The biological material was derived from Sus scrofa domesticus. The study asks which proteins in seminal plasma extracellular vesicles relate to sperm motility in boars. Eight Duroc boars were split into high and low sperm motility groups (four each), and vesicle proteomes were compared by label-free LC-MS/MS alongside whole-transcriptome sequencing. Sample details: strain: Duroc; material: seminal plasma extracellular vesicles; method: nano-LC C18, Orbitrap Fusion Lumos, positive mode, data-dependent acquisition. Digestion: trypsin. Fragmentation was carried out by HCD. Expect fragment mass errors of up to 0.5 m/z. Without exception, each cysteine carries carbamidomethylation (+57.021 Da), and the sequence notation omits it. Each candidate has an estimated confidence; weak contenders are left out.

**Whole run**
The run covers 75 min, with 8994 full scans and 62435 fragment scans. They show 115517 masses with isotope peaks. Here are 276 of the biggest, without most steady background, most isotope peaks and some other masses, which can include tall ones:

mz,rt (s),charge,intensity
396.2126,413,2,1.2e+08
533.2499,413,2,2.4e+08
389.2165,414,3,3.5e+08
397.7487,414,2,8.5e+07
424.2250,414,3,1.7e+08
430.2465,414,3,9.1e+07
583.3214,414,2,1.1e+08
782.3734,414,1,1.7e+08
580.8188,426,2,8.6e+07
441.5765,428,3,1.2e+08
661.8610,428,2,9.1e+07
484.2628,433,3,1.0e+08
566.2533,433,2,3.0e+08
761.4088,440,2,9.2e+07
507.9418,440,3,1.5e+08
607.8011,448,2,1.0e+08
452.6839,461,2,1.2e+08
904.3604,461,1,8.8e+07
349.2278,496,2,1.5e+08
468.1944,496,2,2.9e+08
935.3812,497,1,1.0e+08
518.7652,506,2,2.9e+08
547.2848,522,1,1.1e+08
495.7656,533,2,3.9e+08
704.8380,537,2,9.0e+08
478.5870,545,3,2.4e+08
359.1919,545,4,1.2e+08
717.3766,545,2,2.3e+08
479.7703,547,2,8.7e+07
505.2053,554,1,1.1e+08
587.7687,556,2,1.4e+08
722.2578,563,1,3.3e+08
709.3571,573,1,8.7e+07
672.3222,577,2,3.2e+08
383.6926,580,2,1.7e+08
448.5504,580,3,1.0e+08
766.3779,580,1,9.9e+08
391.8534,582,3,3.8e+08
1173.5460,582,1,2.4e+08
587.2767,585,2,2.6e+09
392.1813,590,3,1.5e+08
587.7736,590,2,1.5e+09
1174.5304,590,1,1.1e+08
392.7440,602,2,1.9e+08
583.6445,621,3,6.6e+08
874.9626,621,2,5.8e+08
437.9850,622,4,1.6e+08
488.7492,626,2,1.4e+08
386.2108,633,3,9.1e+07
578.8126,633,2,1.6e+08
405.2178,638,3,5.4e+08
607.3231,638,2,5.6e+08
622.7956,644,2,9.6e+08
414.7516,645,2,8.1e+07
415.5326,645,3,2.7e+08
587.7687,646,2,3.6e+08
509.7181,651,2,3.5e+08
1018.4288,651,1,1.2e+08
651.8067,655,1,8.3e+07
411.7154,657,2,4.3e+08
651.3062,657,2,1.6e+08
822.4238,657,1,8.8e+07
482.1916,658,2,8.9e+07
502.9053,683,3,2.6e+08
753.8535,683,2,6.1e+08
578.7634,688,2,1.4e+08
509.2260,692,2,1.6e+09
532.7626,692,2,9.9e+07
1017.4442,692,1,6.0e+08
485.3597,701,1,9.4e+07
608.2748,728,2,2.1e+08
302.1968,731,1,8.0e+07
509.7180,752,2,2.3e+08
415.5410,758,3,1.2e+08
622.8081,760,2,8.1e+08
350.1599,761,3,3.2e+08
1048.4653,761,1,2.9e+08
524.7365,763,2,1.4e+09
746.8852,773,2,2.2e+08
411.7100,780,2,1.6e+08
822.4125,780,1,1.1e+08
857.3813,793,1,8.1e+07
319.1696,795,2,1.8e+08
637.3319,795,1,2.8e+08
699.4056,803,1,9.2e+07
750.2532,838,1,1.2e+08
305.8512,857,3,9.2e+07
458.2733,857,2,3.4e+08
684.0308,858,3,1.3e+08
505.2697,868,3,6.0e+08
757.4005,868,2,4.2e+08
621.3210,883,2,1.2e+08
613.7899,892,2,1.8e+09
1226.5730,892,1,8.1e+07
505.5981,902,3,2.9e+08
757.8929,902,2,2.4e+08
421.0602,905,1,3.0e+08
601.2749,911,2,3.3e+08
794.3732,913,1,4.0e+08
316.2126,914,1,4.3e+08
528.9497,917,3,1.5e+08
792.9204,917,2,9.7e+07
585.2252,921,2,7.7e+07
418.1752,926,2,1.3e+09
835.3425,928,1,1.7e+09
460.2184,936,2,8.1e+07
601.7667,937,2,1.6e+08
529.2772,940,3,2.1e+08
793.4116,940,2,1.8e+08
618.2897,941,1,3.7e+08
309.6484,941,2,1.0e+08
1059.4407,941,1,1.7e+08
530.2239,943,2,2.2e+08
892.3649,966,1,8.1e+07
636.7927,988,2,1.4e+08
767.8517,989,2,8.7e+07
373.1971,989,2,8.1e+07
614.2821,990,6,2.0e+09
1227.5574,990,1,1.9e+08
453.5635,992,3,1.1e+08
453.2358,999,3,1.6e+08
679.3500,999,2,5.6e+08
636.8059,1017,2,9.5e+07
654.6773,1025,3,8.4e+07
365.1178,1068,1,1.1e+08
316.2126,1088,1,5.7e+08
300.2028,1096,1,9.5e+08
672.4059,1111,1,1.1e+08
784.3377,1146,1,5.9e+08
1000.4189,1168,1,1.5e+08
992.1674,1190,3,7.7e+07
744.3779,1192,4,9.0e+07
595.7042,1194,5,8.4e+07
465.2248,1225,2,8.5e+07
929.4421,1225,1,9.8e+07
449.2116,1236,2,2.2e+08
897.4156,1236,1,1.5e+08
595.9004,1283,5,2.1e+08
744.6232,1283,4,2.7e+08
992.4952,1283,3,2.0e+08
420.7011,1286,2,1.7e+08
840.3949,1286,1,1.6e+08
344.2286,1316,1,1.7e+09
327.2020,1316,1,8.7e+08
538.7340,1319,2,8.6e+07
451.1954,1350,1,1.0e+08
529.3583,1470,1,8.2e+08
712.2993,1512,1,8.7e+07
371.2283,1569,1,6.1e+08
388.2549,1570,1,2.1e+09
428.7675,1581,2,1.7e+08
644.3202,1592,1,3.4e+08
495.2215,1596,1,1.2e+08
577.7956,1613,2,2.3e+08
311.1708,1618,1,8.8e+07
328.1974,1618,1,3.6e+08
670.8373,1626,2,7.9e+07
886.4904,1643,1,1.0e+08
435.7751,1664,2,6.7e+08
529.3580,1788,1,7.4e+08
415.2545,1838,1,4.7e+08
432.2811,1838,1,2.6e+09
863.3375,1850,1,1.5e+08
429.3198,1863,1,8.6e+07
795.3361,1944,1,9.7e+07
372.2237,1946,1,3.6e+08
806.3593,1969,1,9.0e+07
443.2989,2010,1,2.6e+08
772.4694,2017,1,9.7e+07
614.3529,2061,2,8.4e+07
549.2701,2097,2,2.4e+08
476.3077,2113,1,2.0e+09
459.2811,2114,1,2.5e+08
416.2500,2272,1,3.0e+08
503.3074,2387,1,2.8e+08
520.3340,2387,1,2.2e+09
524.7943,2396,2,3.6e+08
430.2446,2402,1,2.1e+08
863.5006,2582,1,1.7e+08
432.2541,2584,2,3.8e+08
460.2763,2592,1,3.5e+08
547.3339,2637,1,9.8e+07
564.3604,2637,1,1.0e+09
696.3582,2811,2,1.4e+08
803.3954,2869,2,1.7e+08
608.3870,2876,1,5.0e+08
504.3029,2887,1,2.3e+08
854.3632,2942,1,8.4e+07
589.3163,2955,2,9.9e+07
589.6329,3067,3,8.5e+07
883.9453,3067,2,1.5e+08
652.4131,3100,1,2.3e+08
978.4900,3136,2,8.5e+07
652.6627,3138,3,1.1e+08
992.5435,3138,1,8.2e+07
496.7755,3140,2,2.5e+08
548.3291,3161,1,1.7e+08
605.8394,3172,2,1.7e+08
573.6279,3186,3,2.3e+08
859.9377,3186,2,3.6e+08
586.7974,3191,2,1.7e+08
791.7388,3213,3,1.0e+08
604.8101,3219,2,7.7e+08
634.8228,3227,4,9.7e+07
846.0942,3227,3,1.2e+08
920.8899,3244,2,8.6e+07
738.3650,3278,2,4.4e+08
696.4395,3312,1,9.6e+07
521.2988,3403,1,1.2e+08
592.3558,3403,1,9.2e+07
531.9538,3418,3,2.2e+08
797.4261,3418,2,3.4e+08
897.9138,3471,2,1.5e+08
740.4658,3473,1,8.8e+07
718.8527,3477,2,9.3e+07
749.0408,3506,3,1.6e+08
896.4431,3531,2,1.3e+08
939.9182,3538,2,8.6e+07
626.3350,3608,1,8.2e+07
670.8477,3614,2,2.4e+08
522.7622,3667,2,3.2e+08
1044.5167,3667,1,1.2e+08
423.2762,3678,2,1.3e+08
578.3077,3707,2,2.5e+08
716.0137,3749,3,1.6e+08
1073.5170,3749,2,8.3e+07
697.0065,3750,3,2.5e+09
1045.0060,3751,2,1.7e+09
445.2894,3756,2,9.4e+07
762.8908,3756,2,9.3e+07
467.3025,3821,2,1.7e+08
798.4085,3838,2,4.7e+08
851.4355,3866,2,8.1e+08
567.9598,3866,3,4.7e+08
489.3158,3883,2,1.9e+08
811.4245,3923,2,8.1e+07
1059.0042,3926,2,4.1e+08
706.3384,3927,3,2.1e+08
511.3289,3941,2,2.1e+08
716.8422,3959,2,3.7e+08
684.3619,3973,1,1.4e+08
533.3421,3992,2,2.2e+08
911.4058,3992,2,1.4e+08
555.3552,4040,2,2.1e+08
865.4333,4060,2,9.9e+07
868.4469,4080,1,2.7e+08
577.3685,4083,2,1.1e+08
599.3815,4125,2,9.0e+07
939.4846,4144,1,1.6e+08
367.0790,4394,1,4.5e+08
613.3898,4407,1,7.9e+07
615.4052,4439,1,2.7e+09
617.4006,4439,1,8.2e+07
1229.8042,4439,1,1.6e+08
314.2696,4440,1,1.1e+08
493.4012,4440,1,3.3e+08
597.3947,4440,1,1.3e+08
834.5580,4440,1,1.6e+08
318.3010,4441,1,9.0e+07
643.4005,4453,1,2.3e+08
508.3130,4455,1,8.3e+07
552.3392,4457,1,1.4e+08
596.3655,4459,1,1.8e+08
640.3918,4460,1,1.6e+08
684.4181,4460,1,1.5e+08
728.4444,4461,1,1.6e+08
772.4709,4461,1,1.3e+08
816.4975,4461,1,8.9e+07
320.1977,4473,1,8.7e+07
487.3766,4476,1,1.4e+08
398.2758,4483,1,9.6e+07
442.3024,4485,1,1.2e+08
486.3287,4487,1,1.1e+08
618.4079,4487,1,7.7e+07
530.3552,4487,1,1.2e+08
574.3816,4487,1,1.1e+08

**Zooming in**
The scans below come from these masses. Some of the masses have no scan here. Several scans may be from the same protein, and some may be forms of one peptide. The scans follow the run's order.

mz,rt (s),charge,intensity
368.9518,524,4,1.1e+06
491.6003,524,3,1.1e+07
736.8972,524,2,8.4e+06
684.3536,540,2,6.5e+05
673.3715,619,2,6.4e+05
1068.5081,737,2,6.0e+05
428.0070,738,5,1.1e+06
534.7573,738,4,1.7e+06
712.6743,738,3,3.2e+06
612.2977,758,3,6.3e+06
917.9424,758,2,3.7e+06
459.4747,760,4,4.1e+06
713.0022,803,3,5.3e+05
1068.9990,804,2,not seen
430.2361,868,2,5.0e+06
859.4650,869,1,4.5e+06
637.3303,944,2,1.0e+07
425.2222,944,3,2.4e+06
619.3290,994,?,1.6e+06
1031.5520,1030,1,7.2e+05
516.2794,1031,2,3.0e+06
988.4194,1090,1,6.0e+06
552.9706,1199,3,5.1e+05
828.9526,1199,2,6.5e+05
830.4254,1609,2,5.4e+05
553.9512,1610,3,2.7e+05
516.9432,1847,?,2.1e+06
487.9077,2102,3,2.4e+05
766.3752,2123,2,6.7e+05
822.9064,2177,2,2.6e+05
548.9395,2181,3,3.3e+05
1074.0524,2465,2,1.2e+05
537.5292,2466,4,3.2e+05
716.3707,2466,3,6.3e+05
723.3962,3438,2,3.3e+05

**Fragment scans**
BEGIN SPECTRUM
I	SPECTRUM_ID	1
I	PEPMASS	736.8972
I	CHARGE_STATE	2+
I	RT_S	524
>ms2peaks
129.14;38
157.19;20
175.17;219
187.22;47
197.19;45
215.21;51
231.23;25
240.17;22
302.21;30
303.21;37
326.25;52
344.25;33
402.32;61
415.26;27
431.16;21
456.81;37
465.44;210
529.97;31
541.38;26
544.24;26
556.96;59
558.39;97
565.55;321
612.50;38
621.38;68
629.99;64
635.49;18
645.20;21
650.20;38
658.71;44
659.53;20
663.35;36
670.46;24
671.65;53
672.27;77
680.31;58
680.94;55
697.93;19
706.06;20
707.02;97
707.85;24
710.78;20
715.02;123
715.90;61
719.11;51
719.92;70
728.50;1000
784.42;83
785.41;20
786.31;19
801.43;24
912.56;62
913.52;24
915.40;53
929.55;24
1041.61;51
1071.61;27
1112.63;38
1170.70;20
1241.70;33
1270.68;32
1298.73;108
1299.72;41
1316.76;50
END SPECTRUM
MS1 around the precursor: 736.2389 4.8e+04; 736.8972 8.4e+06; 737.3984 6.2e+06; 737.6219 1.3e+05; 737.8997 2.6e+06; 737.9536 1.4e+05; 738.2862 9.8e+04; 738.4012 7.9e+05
Ranking:
1. ITEAEKNERVQR (99%)
From: Ezrin (EZR, A0A4X1VVJ4)
Ions assigned:
y1-H2O: 157.19
y1: 175.17
a2: 187.22
b2-H2O: 197.19
b2: 215.21
y2: 303.21
b3-H2O: 326.25
b3: 344.25
y3: 402.32
b4: 415.26
y7++: 465.44
y8++: 529.97
y4-NH3: 541.38
b5: 544.24
y4: 558.39
y9++: 565.55
y10++: 629.99
y5-NH3: 670.46
b6: 672.27
y6-NH3: 784.42
y6-NH3 isotope: 785.41
y6: 801.43
y7-NH3: 912.56
y7-NH3 isotope: 913.52
b8: 915.40
y7: 929.55
y8-NH3: 1041.61
b9: 1071.61
y9-NH3: 1112.63
b10: 1170.70
y10-NH3: 1241.70
a11: 1270.68
b11: 1298.73
b11 isotope: 1299.72

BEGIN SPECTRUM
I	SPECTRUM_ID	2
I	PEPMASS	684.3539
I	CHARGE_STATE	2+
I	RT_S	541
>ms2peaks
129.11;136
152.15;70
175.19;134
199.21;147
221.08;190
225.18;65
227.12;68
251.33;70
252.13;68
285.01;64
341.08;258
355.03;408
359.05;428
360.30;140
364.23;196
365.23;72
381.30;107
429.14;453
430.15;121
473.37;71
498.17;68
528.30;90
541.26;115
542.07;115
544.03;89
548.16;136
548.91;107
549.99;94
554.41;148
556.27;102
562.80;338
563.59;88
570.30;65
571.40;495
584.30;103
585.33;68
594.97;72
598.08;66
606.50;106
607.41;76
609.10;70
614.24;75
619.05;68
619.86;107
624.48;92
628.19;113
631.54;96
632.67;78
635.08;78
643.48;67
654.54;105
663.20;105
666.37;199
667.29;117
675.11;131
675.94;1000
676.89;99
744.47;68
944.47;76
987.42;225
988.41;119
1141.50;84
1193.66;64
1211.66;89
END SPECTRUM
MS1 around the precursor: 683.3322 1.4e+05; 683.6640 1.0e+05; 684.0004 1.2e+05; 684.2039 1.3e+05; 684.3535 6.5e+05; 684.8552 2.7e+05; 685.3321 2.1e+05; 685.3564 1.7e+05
Ranking:
1. IIHNENMRQGR (99%)
From: Ezrin (EZR, A0A4X1VVJ4)
Ions assigned:
y1: 175.19
a2: 199.21
b2: 227.12
b3: 364.23
y6++: 381.30
y9++: 571.40
y10-H2O++: 619.05
y10++: 628.19
y6-NH3: 744.47
y8-NH3: 987.42
y8-NH3 isotope: 988.41
y9: 1141.50
b10: 1193.66

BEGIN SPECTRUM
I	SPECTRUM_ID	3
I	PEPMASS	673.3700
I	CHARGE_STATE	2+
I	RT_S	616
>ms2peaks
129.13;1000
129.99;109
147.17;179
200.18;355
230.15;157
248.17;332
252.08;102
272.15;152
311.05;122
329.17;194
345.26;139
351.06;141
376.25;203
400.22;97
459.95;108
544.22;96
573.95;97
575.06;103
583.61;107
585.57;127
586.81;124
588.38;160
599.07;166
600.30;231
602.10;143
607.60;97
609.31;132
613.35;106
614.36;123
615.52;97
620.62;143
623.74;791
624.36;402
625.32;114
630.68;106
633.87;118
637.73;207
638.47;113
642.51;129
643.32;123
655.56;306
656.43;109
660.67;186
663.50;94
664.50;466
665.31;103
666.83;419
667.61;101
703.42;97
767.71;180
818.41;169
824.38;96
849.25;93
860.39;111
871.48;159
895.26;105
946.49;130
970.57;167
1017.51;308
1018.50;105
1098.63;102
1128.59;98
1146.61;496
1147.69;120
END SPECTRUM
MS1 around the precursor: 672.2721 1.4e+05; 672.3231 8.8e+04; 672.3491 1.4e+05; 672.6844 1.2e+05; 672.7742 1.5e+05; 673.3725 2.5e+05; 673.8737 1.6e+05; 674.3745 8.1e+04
Ranking:
1. AKEAQDDLVKTK (99%)
From: Ezrin (EZR, A0A4X1VVJ4)
Ions assigned:
y1-H2O: 129.13
y1: 147.17
b2: 200.18
y2-H2O: 230.15
y2: 248.17
b3: 329.17
y3: 376.25
b4: 400.22
y10++: 573.95
y5: 588.38
precursor-H2O++: 664.50
y6: 703.42
y7: 818.41
b8: 871.48
y8: 946.49
b9: 970.57
y9: 1017.51
y9 isotope: 1018.50
b10: 1098.63
y10-H2O: 1128.59
y10: 1146.61
y10 isotope: 1147.69

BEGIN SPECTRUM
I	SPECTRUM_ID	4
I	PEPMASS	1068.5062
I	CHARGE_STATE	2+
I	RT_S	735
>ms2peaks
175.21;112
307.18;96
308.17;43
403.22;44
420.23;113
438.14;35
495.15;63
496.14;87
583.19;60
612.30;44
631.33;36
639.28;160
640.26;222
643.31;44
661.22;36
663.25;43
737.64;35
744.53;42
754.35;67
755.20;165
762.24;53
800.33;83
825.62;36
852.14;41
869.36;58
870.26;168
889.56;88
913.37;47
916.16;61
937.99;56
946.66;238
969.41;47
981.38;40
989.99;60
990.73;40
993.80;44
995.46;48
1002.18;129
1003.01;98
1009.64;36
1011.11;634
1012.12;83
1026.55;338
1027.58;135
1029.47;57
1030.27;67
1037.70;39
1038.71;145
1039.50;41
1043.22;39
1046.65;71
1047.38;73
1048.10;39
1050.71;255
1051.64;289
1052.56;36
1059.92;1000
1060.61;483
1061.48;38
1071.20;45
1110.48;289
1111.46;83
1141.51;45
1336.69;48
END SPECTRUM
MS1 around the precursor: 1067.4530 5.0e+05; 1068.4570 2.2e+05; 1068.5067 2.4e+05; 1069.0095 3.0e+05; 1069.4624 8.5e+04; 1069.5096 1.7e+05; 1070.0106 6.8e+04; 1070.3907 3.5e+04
Ranking:
1. DENKRTHNDIIHNENMR (99%)
From: Ezrin (EZR, A0A4X1VVJ4)
Ions assigned:
y1: 175.21
y3-NH3: 403.22
y3: 420.23
b5: 643.31
y5: 663.25
b6: 744.53
y6: 800.33
y13++: 825.62
y14++: 889.56
y7: 913.37
y15++: 946.66
b8: 995.46
y16-H2O++: 1002.18
y16++: 1011.11
y8: 1026.55
y8 isotope: 1027.58
precursor-H2O++: 1059.92
b9: 1110.48
b9 isotope: 1111.46
y9: 1141.51
b11: 1336.69

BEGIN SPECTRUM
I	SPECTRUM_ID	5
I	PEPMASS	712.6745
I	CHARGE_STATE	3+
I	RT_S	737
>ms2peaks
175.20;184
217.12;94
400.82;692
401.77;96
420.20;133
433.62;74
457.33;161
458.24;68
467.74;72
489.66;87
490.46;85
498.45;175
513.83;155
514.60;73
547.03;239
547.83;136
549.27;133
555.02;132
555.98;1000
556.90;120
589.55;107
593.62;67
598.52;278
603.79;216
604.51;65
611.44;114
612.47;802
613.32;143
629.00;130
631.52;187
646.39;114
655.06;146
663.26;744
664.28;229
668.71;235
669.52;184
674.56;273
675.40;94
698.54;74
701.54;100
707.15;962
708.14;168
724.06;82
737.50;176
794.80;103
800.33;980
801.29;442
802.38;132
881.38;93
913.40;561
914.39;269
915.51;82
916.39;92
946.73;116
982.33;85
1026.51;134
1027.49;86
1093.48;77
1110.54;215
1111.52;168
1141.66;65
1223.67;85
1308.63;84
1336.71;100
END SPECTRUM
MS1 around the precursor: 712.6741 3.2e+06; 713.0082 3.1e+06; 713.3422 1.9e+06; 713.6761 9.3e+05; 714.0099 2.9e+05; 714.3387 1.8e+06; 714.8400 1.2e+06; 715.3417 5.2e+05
Same neutral mass as scan 4, at another charge and at about the same time. Recurring here: that scan's y1, y3, y5, y6, y7, y8, y9 and y15++.
Ranking:
1. DENKRTHNDIIHNENMR (99%)
From: Ezrin (EZR, A0A4X1VVJ4)
Ions assigned:
y1: 175.20
a2: 217.12
y6++: 400.82
y3: 420.20
y7++: 457.33
b8++: 498.45
y8++: 513.83
y4: 549.27
b9++: 555.98
y14+++: 593.62
b10++: 612.47
y15+++: 631.52
y5: 663.26
y5 isotope: 664.28
y16+++: 674.56
b12++: 737.50
b13++: 794.80
y6: 800.33
y6 isotope: 801.29
b7: 881.38
y7: 913.40
y7 isotope: 914.39
b15++: 916.39
y15++: 946.73
y8: 1026.51
y8 isotope: 1027.49
b9-NH3: 1093.48
b9: 1110.54
b9 isotope: 1111.52
y9: 1141.66
b10: 1223.67
b11: 1336.71

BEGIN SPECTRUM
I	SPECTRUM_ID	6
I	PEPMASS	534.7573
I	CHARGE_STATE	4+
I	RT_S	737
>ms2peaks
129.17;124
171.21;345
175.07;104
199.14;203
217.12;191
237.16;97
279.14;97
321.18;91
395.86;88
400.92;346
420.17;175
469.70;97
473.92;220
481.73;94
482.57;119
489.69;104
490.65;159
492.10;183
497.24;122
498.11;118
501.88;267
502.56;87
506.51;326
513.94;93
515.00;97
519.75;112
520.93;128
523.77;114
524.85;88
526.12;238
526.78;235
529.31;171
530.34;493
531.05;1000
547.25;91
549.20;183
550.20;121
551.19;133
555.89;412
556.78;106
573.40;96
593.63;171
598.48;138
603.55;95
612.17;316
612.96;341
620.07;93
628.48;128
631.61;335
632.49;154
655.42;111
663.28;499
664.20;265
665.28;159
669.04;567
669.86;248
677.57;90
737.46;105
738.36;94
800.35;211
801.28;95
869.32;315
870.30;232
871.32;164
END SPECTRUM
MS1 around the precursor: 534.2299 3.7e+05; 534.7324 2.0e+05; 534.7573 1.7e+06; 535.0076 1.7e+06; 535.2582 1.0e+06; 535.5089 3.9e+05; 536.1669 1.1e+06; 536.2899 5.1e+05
Same neutral mass as scan 5, in a different charge state and at about the same time. Recurring here: scan 5's y1, y3, y4, y5, y6, y6++, y8++ and y15+++.
Ranking:
1. DENKRTHNDIIHNENMR (99%)
From: Ezrin (EZR, A0A4X1VVJ4)
Ions assigned:
y1: 175.07
a2: 217.12
y6++: 400.92
y3: 420.17
y8++: 513.94
y4: 549.20
b9++: 555.89
b10++: 612.17
y10++: 628.48
y15+++: 631.61
y5: 663.28
y5 isotope: 664.20
b11++: 669.04
b12++: 737.46
y6: 800.35
y6 isotope: 801.28

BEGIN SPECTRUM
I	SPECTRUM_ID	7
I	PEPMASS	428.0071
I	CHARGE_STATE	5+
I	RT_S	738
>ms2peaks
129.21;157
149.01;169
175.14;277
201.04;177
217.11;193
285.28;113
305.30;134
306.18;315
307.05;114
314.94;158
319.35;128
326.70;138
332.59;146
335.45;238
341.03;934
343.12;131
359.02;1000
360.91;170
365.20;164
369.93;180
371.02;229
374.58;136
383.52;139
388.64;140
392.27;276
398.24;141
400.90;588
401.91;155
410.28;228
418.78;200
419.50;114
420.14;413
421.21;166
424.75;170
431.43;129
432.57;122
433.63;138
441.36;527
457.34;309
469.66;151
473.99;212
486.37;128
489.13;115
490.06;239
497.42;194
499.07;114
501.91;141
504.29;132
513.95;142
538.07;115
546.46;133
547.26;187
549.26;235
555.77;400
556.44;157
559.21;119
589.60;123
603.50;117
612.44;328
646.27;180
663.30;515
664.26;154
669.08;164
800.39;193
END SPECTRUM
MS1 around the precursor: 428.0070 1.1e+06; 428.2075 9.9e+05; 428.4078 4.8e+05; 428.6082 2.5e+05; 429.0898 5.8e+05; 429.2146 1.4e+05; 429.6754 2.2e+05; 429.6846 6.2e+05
The same neutral mass as scan 6, in a different charge state and at about the same time. Recurring here: scan 6's b11++, y1, y3, y4, y5, y6, y6++ and y8++.
Ranking:
1. DENKRTHNDIIHNENMR (99%)
From: Ezrin (EZR, A0A4X1VVJ4)
Ions assigned:
y1: 175.14
a2: 217.11
y2: 306.18
b3-H2O: 341.03
b3: 359.02
y6++: 400.90
y3: 420.14
precursor-H2O^5: 424.75
b7++: 441.36
y7++: 457.34
y8++: 513.95
y4: 549.26
b9++: 555.77
b10++: 612.44
y5-NH3: 646.27
y5: 663.30
y5 isotope: 664.26
b11++: 669.08
y6: 800.39

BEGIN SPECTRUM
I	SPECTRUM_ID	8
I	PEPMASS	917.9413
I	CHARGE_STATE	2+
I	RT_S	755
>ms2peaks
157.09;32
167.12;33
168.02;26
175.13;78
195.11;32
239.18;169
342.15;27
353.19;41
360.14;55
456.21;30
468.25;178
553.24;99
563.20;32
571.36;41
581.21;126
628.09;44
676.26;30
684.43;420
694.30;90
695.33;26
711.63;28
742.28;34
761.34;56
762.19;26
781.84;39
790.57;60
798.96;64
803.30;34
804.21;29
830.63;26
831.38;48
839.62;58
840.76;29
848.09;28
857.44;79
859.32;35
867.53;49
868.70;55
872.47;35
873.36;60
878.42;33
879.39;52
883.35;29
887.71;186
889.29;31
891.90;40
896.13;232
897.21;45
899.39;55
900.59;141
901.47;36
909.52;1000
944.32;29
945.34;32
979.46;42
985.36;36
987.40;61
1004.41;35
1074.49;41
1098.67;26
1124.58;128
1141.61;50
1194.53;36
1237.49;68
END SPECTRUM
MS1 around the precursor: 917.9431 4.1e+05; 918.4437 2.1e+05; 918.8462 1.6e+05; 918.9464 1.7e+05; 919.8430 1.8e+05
Against scan 2, the neutral mass is about 467.17 Da heavier. The peaks in common include that scan's y1, y9 and y9++. Moved by the same mass: that scan's b2 to 694.30 (b6 here), b3 to 831.38 (b7 here).
Ranking:
1. THNDIIHNENMRQGR (99%)
From: Ezrin (EZR, A0A4X1VVJ4)
Ions assigned:
y1-H2O: 157.09
y1: 175.13
b2: 239.18
y3-H2O: 342.15
b3: 353.19
y3: 360.14
b4: 468.25
a5: 553.24
b5-H2O: 563.20
y9++: 571.36
b5: 581.21
b6-H2O: 676.26
y11++: 684.43
b6: 694.30
b6 isotope: 695.33
y6: 761.34
y6 isotope: 762.19
y13++: 798.96
b7: 831.38
y14++: 867.53
y7-H2O: 872.47
y7-NH3: 873.36
b8: 945.34
y8-NH3: 987.40
y8: 1004.41
b9: 1074.49
y9-NH3: 1124.58
y9: 1141.61
y10-NH3: 1237.49

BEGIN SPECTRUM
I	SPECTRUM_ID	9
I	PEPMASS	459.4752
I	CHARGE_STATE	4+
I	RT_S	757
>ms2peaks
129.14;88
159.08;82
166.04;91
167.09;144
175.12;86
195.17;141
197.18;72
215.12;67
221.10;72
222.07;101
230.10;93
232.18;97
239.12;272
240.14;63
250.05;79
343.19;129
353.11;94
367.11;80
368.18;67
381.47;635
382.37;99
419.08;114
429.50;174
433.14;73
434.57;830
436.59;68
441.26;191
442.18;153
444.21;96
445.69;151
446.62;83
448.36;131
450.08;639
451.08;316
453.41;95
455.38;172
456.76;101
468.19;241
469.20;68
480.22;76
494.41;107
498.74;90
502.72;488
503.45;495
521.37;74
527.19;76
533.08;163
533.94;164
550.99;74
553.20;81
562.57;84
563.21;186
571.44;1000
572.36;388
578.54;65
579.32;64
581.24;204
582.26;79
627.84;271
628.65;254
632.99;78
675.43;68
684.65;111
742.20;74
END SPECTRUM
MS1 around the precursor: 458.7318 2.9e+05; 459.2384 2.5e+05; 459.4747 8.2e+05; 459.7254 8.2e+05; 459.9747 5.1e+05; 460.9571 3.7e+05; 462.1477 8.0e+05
Same neutral mass as scan 8, in a different charge state and at about the same time. Recurring here: that scan's b2, b3, b4, b5, y1, y9++ and y11++.
Ranking:
1. THNDIIHNENMRQGR (99%)
From: Ezrin (EZR, A0A4X1VVJ4)
Ions assigned:
y1: 175.12
y2-NH3: 215.12
b2-H2O: 221.10
y2: 232.18
b2: 239.12
y3-NH3: 343.19
b3: 353.11
y9+++ or y6++: 381.47
y10+++: 419.08
y7++: 445.69
y11+++: 456.76
b4: 468.19
b4 isotope: 469.20
y8++: 502.72
y13+++: 533.08
y9++: 571.44
b5: 581.24
b5 isotope: 582.26
y10++: 627.84
y11++: 684.65
y12++: 742.20

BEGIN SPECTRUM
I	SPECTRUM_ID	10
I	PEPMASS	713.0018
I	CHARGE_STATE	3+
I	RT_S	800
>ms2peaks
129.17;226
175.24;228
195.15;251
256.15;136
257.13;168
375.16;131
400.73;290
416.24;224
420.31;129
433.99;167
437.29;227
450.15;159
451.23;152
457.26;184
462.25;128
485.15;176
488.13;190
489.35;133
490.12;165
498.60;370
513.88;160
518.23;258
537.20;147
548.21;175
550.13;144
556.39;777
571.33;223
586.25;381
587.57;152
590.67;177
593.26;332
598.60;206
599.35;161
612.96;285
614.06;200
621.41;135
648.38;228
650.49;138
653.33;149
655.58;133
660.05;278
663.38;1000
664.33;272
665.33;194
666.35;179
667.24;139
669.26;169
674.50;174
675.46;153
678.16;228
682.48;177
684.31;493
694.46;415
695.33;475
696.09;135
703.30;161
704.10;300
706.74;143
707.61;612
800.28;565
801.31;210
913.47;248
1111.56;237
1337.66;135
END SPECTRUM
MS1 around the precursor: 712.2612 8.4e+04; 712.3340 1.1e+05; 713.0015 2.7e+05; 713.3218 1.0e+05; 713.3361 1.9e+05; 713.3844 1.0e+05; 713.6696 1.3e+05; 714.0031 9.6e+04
Compared with scan 5, this peptide measures about 0.98 Da heavier. Recurring here: that scan's y1, y3, y5, y6, y6++, y7, y7++ and y8++.
Ranking:
1. DENKRTHN[Deamidated]DIIHNENMR (55%)
2. DEN[Deamidated]KRTHNDIIHNENMR (30%)
3. none of these (15%)
The fragments leave the site open.
From: Ezrin (EZR, A0A4X1VVJ4)
Ions assigned for the first candidate:
y1: 175.24
y6++: 400.73
y3: 420.31
y7++: 457.26
b8++: 498.60
y8++: 513.88
b9++: 556.39
y9++: 571.33
b10++: 612.96
y5: 663.38
y5 isotope: 664.33
y6: 800.28
y6 isotope: 801.31
y7: 913.47
b9: 1111.56
b11: 1337.66

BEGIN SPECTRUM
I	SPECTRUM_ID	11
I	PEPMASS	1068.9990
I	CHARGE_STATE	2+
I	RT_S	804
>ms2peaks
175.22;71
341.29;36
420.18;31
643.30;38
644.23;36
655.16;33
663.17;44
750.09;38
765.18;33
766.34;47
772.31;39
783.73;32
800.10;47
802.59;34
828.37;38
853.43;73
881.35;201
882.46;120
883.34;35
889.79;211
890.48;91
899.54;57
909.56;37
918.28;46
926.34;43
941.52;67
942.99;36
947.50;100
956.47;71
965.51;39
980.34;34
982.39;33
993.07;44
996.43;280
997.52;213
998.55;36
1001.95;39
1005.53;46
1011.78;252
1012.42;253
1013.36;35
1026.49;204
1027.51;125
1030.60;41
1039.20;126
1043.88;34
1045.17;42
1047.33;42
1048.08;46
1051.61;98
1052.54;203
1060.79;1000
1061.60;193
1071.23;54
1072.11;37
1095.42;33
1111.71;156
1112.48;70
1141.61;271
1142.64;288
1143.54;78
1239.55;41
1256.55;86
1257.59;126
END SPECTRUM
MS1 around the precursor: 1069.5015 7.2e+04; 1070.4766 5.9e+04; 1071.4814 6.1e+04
Against scan 5, this peptide measures about 0.98 Da heavier. Recurring here: that scan's b7, y1, y3, y5, y8 and y9.
Ranking:
1. DENKRTHN[Deamidated]DIIHNENMR (98%)
From: Ezrin (EZR, A0A4X1VVJ4)
Ions assigned:
y1: 175.22
b3-H2O: 341.29
y3: 420.18
b5: 643.30
y5: 663.17
a7: 853.43
b7: 881.35
b7 isotope: 882.46
y14++: 889.79
b8: 996.43
b8 isotope: 997.52
y16++: 1011.78
y8: 1026.49
y8 isotope: 1027.51
precursor-NH3++: 1060.79
b9: 1111.71
y9: 1141.61
y10-NH3: 1239.55
y10: 1256.55

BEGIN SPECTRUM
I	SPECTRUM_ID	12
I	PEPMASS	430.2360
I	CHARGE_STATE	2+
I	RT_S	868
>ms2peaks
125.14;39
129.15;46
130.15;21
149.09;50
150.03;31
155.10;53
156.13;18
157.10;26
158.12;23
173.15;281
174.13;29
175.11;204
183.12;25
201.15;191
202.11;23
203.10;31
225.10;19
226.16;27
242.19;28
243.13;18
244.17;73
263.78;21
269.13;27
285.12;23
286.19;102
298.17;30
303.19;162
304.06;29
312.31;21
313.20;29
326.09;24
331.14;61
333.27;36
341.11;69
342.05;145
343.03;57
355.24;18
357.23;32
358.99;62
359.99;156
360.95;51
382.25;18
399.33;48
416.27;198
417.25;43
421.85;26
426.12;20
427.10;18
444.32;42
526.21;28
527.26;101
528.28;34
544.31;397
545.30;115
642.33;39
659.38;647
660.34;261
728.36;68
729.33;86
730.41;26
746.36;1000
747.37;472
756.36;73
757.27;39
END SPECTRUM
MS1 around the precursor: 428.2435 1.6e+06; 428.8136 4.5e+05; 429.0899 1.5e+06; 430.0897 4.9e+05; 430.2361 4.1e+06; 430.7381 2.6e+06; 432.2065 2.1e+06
Ranking:
1. LSDQIQR (99%)
From: Ezrin (EZR, A0A4X1VVJ4)
Ions assigned:
y1-H2O: 157.10
a2: 173.15
y1: 175.11
b2-H2O: 183.12
b2: 201.15
y2-NH3: 286.19
b3-H2O: 298.17
y2: 303.19
y3-NH3: 399.33
y3: 416.27
y3 isotope: 417.25
b4: 444.32
y4-NH3: 527.26
y4-NH3 isotope: 528.28
y4: 544.31
y4 isotope: 545.30
y5-NH3: 642.33
y5: 659.38
y5 isotope: 660.34
y6-H2O: 728.36
y6-NH3: 729.33
y6-NH3 isotope: 730.41
y6: 746.36
y6 isotope: 747.37

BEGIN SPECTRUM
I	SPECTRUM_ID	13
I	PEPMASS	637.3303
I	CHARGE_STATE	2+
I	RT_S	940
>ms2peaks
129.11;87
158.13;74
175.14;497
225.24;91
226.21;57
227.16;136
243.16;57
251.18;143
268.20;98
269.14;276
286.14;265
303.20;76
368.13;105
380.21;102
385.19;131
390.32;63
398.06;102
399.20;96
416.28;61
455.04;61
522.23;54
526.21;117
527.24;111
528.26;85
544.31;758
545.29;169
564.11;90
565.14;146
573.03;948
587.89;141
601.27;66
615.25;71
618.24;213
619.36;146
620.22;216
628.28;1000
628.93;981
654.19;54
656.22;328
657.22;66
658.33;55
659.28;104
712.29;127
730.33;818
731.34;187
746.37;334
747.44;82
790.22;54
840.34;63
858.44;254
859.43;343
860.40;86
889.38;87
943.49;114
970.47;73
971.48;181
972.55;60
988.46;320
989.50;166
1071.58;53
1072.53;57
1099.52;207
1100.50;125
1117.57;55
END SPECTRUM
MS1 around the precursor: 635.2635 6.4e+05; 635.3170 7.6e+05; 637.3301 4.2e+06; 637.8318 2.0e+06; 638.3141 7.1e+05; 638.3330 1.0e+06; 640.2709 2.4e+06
Compared with scan 12, the neutral mass is about 414.19 Da heavier. The peaks in common include scan 12's y1, y2, y3, y4, y5 and y6. Shifted by that mass: that scan's b2 to 615.25 (b5 here), b4 to 858.44 (b7 here).
Ranking:
1. ERELSDQIQR (99%)
From: Ezrin (EZR, A0A4X1VVJ4)
Ions assigned:
y1-NH3: 158.13
y1: 175.14
b2-H2O: 268.20
b2-NH3: 269.14
b2: 286.14
y2: 303.20
y3: 416.28
y4-H2O: 526.21
b4: 528.26
y4: 544.31
y4 isotope: 545.29
y9++: 573.03
b5: 615.25
precursor-H2O++: 628.28
y5: 659.28
b6-H2O: 712.29
b6: 730.33
b6 isotope: 731.34
y6: 746.37
y6 isotope: 747.44
b7-H2O: 840.34
b7: 858.44
y7: 859.43
y7 isotope: 860.40
a8: 943.49
y8-H2O: 970.47
b8: 971.48
b8 isotope: 972.55
y8: 988.46
y8 isotope: 989.50
a9: 1071.58
b9: 1099.52
b9 isotope: 1100.50

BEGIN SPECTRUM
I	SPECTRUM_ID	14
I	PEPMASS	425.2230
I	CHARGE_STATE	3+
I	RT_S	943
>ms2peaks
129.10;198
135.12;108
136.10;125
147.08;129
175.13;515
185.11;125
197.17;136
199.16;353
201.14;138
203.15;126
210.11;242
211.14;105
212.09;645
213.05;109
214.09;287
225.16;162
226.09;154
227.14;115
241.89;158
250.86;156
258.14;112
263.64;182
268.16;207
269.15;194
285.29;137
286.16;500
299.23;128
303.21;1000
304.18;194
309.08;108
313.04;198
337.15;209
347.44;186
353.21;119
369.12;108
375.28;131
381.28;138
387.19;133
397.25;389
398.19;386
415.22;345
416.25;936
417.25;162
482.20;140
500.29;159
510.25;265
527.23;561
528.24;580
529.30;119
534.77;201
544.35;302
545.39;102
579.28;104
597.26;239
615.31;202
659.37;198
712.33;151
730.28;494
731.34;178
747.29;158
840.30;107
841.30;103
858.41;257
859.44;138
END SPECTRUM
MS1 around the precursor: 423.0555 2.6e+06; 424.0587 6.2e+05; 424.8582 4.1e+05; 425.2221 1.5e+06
The same neutral mass as scan 13, at another charge and at about the same time. The peaks in common include scan 13's b5, b6, b7, y1, y2, y3, y4 and y5.
Ranking:
1. ERELSDQIQR (99%)
From: Ezrin (EZR, A0A4X1VVJ4)
Ions assigned:
y1: 175.13
a2: 258.14
b2-H2O: 268.16
b2: 286.16
y2: 303.21
a3: 387.19
b3: 415.22
y3: 416.25
y3 isotope: 417.25
a4: 500.29
b4-H2O: 510.25
b4: 528.24
b4 isotope: 529.30
y4: 544.35
y4 isotope: 545.39
b5-H2O: 597.26
b5: 615.31
y5: 659.37
b6-H2O: 712.33
b6: 730.28
b6 isotope: 731.34
b7: 858.41

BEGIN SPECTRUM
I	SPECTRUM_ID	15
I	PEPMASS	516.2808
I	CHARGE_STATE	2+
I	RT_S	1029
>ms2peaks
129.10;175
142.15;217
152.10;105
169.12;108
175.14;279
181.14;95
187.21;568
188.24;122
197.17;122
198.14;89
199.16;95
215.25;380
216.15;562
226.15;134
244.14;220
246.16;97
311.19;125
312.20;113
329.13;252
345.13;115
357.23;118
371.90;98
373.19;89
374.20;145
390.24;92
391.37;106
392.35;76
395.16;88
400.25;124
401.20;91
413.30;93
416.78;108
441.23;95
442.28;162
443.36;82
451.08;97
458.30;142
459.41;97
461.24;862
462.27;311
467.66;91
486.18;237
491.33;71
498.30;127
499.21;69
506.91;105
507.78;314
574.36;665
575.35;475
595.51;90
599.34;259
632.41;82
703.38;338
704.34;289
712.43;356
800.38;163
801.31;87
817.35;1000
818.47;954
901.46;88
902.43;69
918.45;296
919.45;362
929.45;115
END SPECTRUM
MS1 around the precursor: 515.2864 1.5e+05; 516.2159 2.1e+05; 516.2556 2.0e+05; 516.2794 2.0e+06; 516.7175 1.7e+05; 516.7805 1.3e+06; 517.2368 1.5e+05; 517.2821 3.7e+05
Ranking:
1. LTNELSQAR (99%)
From: Ezrin (EZR, A0A4X1VVJ4)
Ions assigned:
y1: 175.14
a2: 187.21
b2-H2O: 197.17
b2: 215.25
y2: 246.16
b3-H2O: 311.19
b3: 329.13
y3-NH3: 357.23
y3: 374.20
b4-NH3: 441.23
b4: 458.30
y4: 461.24
y4 isotope: 462.27
y5: 574.36
y6: 703.38
y7-NH3: 800.38
y7-NH3 isotope: 801.31
y7: 817.35
y8-NH3: 901.46
y8: 918.45

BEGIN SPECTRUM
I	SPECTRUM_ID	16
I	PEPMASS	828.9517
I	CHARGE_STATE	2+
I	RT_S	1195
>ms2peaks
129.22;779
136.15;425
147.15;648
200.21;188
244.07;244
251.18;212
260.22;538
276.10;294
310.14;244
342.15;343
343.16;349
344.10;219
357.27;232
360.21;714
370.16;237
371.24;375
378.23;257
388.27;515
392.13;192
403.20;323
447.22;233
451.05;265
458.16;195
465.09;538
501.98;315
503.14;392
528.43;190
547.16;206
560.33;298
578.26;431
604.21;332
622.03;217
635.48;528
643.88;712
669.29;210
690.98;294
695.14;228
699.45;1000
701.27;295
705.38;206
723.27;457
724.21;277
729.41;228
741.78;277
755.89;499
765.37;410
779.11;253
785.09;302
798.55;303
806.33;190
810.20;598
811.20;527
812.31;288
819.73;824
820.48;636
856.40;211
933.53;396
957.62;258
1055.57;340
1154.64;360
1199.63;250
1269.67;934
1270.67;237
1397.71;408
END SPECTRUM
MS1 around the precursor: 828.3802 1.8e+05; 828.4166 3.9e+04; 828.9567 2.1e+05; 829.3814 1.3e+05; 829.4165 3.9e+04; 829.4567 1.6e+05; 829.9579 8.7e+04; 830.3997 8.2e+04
Ranking:
1. AKEELERQAVDQIK (98%)
From: Ezrin (EZR, A0A4X1VVJ4)
Ions assigned:
y1-H2O: 129.22
y1: 147.15
b2: 200.21
y2: 260.22
y3: 388.27
b4: 458.16
b9++: 528.43
b11++: 635.48
b12++: 699.45
y12++: 729.41
b13++: 755.89
precursor-H2O++: 819.73
b7: 856.40
y8: 957.62
b9: 1055.57
b10: 1154.64
y10: 1199.63
b11: 1269.67
b11 isotope: 1270.67
b12: 1397.71

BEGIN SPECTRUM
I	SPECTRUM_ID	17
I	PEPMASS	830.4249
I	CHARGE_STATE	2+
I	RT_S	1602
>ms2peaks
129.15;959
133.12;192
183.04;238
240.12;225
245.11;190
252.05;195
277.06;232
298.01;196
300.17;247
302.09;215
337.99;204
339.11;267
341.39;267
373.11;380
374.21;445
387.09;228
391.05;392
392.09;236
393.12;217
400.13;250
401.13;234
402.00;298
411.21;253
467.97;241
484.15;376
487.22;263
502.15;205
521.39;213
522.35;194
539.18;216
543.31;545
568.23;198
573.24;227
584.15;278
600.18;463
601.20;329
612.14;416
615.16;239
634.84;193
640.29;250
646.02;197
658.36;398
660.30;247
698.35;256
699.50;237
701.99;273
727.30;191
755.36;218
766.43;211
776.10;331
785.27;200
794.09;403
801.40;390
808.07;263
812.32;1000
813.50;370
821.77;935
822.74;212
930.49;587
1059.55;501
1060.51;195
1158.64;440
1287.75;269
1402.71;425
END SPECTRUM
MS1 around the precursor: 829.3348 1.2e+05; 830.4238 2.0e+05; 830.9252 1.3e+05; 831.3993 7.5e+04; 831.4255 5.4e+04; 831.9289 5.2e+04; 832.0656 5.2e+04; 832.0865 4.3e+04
Ranking:
1. KEDEVEEWQLRAK (99%)
From: Ezrin (EZR, A0A4X1VVJ4)
Ions assigned:
y1-H2O: 129.15
b2-H2O: 240.12
b3: 373.11
y3: 374.21
b4-H2O: 484.15
y4: 487.22
b4: 502.15
y8-H2O++: 521.39
a5: 573.24
b5-NH3: 584.15
y11++: 701.99
y12++: 766.43
y6: 801.40
precursor-H2O++: 821.77
y7: 930.49
y8: 1059.55
y8 isotope: 1060.51
y9: 1158.64
y10: 1287.75
y11: 1402.71

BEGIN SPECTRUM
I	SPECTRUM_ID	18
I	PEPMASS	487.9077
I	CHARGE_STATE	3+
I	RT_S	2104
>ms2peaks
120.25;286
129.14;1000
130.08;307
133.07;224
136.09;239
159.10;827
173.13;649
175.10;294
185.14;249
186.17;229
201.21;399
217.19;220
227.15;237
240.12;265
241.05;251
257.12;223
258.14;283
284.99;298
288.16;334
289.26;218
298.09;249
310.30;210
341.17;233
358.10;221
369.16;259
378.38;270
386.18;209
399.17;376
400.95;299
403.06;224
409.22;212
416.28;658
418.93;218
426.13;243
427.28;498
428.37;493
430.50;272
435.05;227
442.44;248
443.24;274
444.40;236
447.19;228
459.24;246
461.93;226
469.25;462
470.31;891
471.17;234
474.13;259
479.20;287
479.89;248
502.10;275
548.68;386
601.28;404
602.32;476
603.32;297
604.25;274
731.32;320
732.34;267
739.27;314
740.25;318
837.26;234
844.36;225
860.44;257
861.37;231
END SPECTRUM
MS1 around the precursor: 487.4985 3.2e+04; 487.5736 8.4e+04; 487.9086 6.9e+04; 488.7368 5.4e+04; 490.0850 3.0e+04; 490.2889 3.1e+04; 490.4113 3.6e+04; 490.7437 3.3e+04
Ranking:
1. KEDEVEEWQLR picked at isotope +1 (99%)
From: Ezrin (EZR, A0A4X1VVJ4)
Ions assigned:
Imm-W: 159.10
y1: 175.10
b2-H2O: 240.12
b2: 258.14
y2: 288.16
y3: 416.28
b7++ or y6++: 430.50
b4: 502.10
b5: 601.28
y4: 602.32
y5: 731.32
y6: 860.44

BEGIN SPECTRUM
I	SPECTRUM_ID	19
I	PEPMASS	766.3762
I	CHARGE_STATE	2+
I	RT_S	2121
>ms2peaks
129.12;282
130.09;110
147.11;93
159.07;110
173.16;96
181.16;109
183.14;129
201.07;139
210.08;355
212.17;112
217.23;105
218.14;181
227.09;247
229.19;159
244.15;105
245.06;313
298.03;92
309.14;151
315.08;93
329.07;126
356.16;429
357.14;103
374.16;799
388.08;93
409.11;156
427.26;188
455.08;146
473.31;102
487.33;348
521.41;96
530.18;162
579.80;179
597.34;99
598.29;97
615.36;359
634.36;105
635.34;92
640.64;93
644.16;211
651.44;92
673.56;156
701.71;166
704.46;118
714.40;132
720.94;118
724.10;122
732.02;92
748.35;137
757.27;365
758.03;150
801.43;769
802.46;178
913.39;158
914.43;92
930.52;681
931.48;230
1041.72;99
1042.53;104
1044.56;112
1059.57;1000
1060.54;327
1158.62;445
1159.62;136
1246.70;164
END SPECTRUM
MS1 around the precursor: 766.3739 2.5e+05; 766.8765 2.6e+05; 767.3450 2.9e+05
Against scan 17, the neutral mass is about 128.10 Da lighter. Recurring here: that scan's y4, y6, y7, y8 and y9. Shifted by that mass: scan 17's b3 to 245.06 (b2 here).
Ranking:
1. EDEVEEWQLRAK (99%)
From: Ezrin (EZR, A0A4X1VVJ4)
Ions assigned:
y1-H2O: 129.12
y1: 147.11
Imm-W: 159.07
y2: 218.14
b2-H2O: 227.09
b2: 245.06
b3-H2O or y3-H2O: 356.16
b3 or y3: 374.16
b4-H2O: 455.08
b4: 473.31
y4: 487.33
y9++: 579.80
y5-H2O: 597.34
y5: 615.36
precursor-H2O++: 757.27
y6: 801.43
y6 isotope: 802.46
y7: 930.52
y7 isotope: 931.48
y8-NH3: 1042.53
y8: 1059.57
y8 isotope: 1060.54
y9: 1158.62
y9 isotope: 1159.62

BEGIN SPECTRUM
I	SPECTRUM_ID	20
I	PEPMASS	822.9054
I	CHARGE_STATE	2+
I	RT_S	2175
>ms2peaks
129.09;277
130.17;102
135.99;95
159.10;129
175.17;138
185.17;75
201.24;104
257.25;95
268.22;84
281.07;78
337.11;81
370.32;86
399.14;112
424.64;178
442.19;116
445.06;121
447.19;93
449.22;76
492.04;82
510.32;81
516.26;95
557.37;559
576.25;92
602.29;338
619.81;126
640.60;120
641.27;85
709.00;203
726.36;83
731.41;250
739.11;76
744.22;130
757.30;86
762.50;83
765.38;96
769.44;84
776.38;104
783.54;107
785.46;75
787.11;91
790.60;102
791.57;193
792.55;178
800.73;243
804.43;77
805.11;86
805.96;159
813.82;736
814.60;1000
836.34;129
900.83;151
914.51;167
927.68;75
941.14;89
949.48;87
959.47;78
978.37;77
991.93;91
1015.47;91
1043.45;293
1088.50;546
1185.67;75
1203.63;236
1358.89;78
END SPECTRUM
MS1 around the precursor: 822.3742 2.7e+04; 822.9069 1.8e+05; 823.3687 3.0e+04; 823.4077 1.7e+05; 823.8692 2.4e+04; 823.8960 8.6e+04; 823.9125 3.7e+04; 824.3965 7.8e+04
Ranking:
1. [Formyl]-RKEDEVEEWQLR (80%)
2. none of these (20%)
From: Ezrin (EZR, A0A4X1VVJ4), if the peptide is right
Ions assigned:
Imm-W: 159.10
y1: 175.17
b1: 185.17
b3: 442.19
b4: 557.37
y4: 602.29
y5: 731.41
b6: 785.46
precursor-H2O++: 813.82
b7: 914.51
y7: 959.47
b8: 1043.45
y8: 1088.50
y9-H2O: 1185.67
y9: 1203.63

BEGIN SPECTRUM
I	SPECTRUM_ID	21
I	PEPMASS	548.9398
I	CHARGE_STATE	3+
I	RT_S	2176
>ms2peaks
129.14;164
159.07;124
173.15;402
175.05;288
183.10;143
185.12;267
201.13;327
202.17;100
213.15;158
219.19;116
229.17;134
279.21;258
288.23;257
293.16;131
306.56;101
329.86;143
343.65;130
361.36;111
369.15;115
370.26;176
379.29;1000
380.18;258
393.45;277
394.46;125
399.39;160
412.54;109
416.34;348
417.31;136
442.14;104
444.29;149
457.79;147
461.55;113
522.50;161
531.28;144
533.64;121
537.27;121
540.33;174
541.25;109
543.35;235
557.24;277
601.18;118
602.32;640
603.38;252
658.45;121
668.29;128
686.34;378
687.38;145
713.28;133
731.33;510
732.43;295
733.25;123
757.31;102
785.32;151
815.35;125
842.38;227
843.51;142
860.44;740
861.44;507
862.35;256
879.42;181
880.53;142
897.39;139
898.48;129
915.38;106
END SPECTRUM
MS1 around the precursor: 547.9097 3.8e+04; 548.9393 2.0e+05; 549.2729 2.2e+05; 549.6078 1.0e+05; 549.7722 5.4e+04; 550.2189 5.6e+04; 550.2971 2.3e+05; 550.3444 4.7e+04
Ranking:
1. [Formyl]-RKEDEVEEWQLR (85%)
2. none of these (15%)
From: Ezrin (EZR, A0A4X1VVJ4)
Ions assigned:
Imm-W: 159.07
y1: 175.05
b1: 185.12
b4++: 279.21
y2: 288.23
b5++: 343.65
b6++: 393.45
y3: 416.34
y3 isotope: 417.31
b7++: 457.79
b8++: 522.50
b4: 557.24
y4: 602.32
y4 isotope: 603.38
b5-H2O: 668.29
b5: 686.34
b5 isotope: 687.38
y5: 731.33
y5 isotope: 732.43
b6: 785.32
y6: 860.44
y6 isotope: 861.44

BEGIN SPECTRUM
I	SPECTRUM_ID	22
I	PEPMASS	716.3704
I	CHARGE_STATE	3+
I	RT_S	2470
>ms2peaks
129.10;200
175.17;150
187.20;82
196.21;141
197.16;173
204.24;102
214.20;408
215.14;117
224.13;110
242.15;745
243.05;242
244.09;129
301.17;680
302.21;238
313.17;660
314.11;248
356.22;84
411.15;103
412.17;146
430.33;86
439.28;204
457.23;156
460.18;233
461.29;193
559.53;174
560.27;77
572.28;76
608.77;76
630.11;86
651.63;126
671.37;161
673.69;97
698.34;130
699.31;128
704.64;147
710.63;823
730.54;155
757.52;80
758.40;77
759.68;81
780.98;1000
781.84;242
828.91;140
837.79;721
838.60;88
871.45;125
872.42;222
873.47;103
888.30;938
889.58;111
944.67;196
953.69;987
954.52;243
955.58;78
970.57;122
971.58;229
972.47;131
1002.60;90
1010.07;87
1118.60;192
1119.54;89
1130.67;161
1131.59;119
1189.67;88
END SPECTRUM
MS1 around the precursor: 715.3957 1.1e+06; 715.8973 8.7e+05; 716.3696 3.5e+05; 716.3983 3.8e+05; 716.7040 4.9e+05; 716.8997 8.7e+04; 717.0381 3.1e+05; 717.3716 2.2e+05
Ranking:
1. QLMTLTNELSQARDENKR (99%)
From: Ezrin (EZR, A0A4X1VVJ4)
Ions assigned:
y1: 175.17
a2: 214.20
b2-H2O: 224.13
b2: 242.15
b3-NH3: 356.22
b4-NH3: 457.23
y10++: 608.77
b6-NH3: 671.37
y11++ or y17+++: 673.69
precursor-H2O+++: 710.63
y12++: 730.54
y13++: 780.98
y14++: 837.79
y7-NH3: 871.45
y7 or y15++: 888.30
y16++: 953.69
y17++: 1010.07

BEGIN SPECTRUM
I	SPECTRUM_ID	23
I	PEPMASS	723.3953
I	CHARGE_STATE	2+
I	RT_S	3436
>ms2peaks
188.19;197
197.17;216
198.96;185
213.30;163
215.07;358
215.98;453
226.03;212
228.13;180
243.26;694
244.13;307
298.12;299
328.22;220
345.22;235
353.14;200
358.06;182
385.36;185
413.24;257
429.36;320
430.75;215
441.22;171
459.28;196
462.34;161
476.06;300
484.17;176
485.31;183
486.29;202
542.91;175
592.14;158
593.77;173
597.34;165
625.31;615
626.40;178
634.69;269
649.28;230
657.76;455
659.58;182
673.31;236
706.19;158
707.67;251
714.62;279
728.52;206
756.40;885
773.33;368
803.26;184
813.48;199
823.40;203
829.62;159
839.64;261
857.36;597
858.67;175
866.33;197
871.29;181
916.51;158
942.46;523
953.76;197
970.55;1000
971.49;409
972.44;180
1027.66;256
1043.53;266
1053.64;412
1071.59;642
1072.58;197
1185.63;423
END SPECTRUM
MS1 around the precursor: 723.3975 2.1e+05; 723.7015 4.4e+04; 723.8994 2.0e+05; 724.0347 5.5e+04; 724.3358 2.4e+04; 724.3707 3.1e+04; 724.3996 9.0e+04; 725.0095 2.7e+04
Ranking:
1. VQRQLMTLTNEL (99%)
From: Ezrin (EZR, A0A4X1VVJ4)
Ions assigned:
b2: 228.13
b7++: 429.36
a5: 597.34
b5: 625.31
b5 isotope: 626.40
b11++: 657.76
y6-NH3: 673.31
precursor-H2O++: 714.62
b6: 756.40
b7: 857.36
y8-H2O: 916.51
b8: 970.55
b8 isotope: 971.49
b9-H2O: 1053.64
b9: 1071.59
b9 isotope: 1072.58
b10: 1185.63

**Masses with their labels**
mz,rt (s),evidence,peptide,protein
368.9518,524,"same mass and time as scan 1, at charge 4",ITEAEKNERVQR,EZR
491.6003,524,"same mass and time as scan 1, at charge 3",ITEAEKNERVQR,EZR
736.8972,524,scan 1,ITEAEKNERVQR,EZR
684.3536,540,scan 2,IIHNENMRQGR,EZR
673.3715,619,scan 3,AKEAQDDLVKTK,EZR
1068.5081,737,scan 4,DENKRTHNDIIHNENMR,EZR
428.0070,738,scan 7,DENKRTHNDIIHNENMR,EZR
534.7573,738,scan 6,DENKRTHNDIIHNENMR,EZR
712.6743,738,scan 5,DENKRTHNDIIHNENMR,EZR
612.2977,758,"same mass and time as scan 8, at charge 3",THNDIIHNENMRQGR,EZR
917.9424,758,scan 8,THNDIIHNENMRQGR,EZR
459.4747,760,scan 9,THNDIIHNENMRQGR,EZR
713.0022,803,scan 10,DENKRTHN[Deamidated]DIIHNENMR (site uncertain),EZR
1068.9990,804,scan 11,DENKRTHN[Deamidated]DIIHNENMR,EZR
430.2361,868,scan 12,LSDQIQR,EZR
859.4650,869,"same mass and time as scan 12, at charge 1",LSDQIQR,EZR
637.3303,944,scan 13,ERELSDQIQR,EZR
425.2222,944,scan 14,ERELSDQIQR,EZR
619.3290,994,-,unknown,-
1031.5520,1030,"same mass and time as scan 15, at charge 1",LTNELSQAR,EZR
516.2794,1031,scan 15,LTNELSQAR,EZR
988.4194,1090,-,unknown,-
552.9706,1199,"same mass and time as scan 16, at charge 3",AKEELERQAVDQIK,EZR
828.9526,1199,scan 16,AKEELERQAVDQIK,EZR
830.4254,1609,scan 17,KEDEVEEWQLRAK,EZR
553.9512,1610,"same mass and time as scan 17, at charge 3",KEDEVEEWQLRAK,EZR
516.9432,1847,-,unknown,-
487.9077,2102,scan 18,KEDEVEEWQLR picked at isotope +1,EZR
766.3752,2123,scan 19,EDEVEEWQLRAK,EZR
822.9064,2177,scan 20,[Formyl]-RKEDEVEEWQLR (uncertain),"EZR, if the peptide is right"
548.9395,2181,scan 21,[Formyl]-RKEDEVEEWQLR,EZR
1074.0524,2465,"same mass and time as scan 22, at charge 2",QLMTLTNELSQARDENKR,EZR
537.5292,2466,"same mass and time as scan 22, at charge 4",QLMTLTNELSQARDENKR,EZR
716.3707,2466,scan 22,QLMTLTNELSQARDENKR,EZR
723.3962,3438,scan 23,VQRQLMTLTNEL,EZR

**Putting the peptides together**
- Scans 1, 2, 3, 4, 5, 6, 7, 8, 9, 10, 11, 12, 13, 14, 15, 16, 17, 18, 19, 21, 22 and 23: 15 peptides of Ezrin (EZR, A0A4X1VVJ4). These scans cover residues 362-371, 399-412, 437-460 and 517-561 of its 585 residues. Scan 20 may belong here too.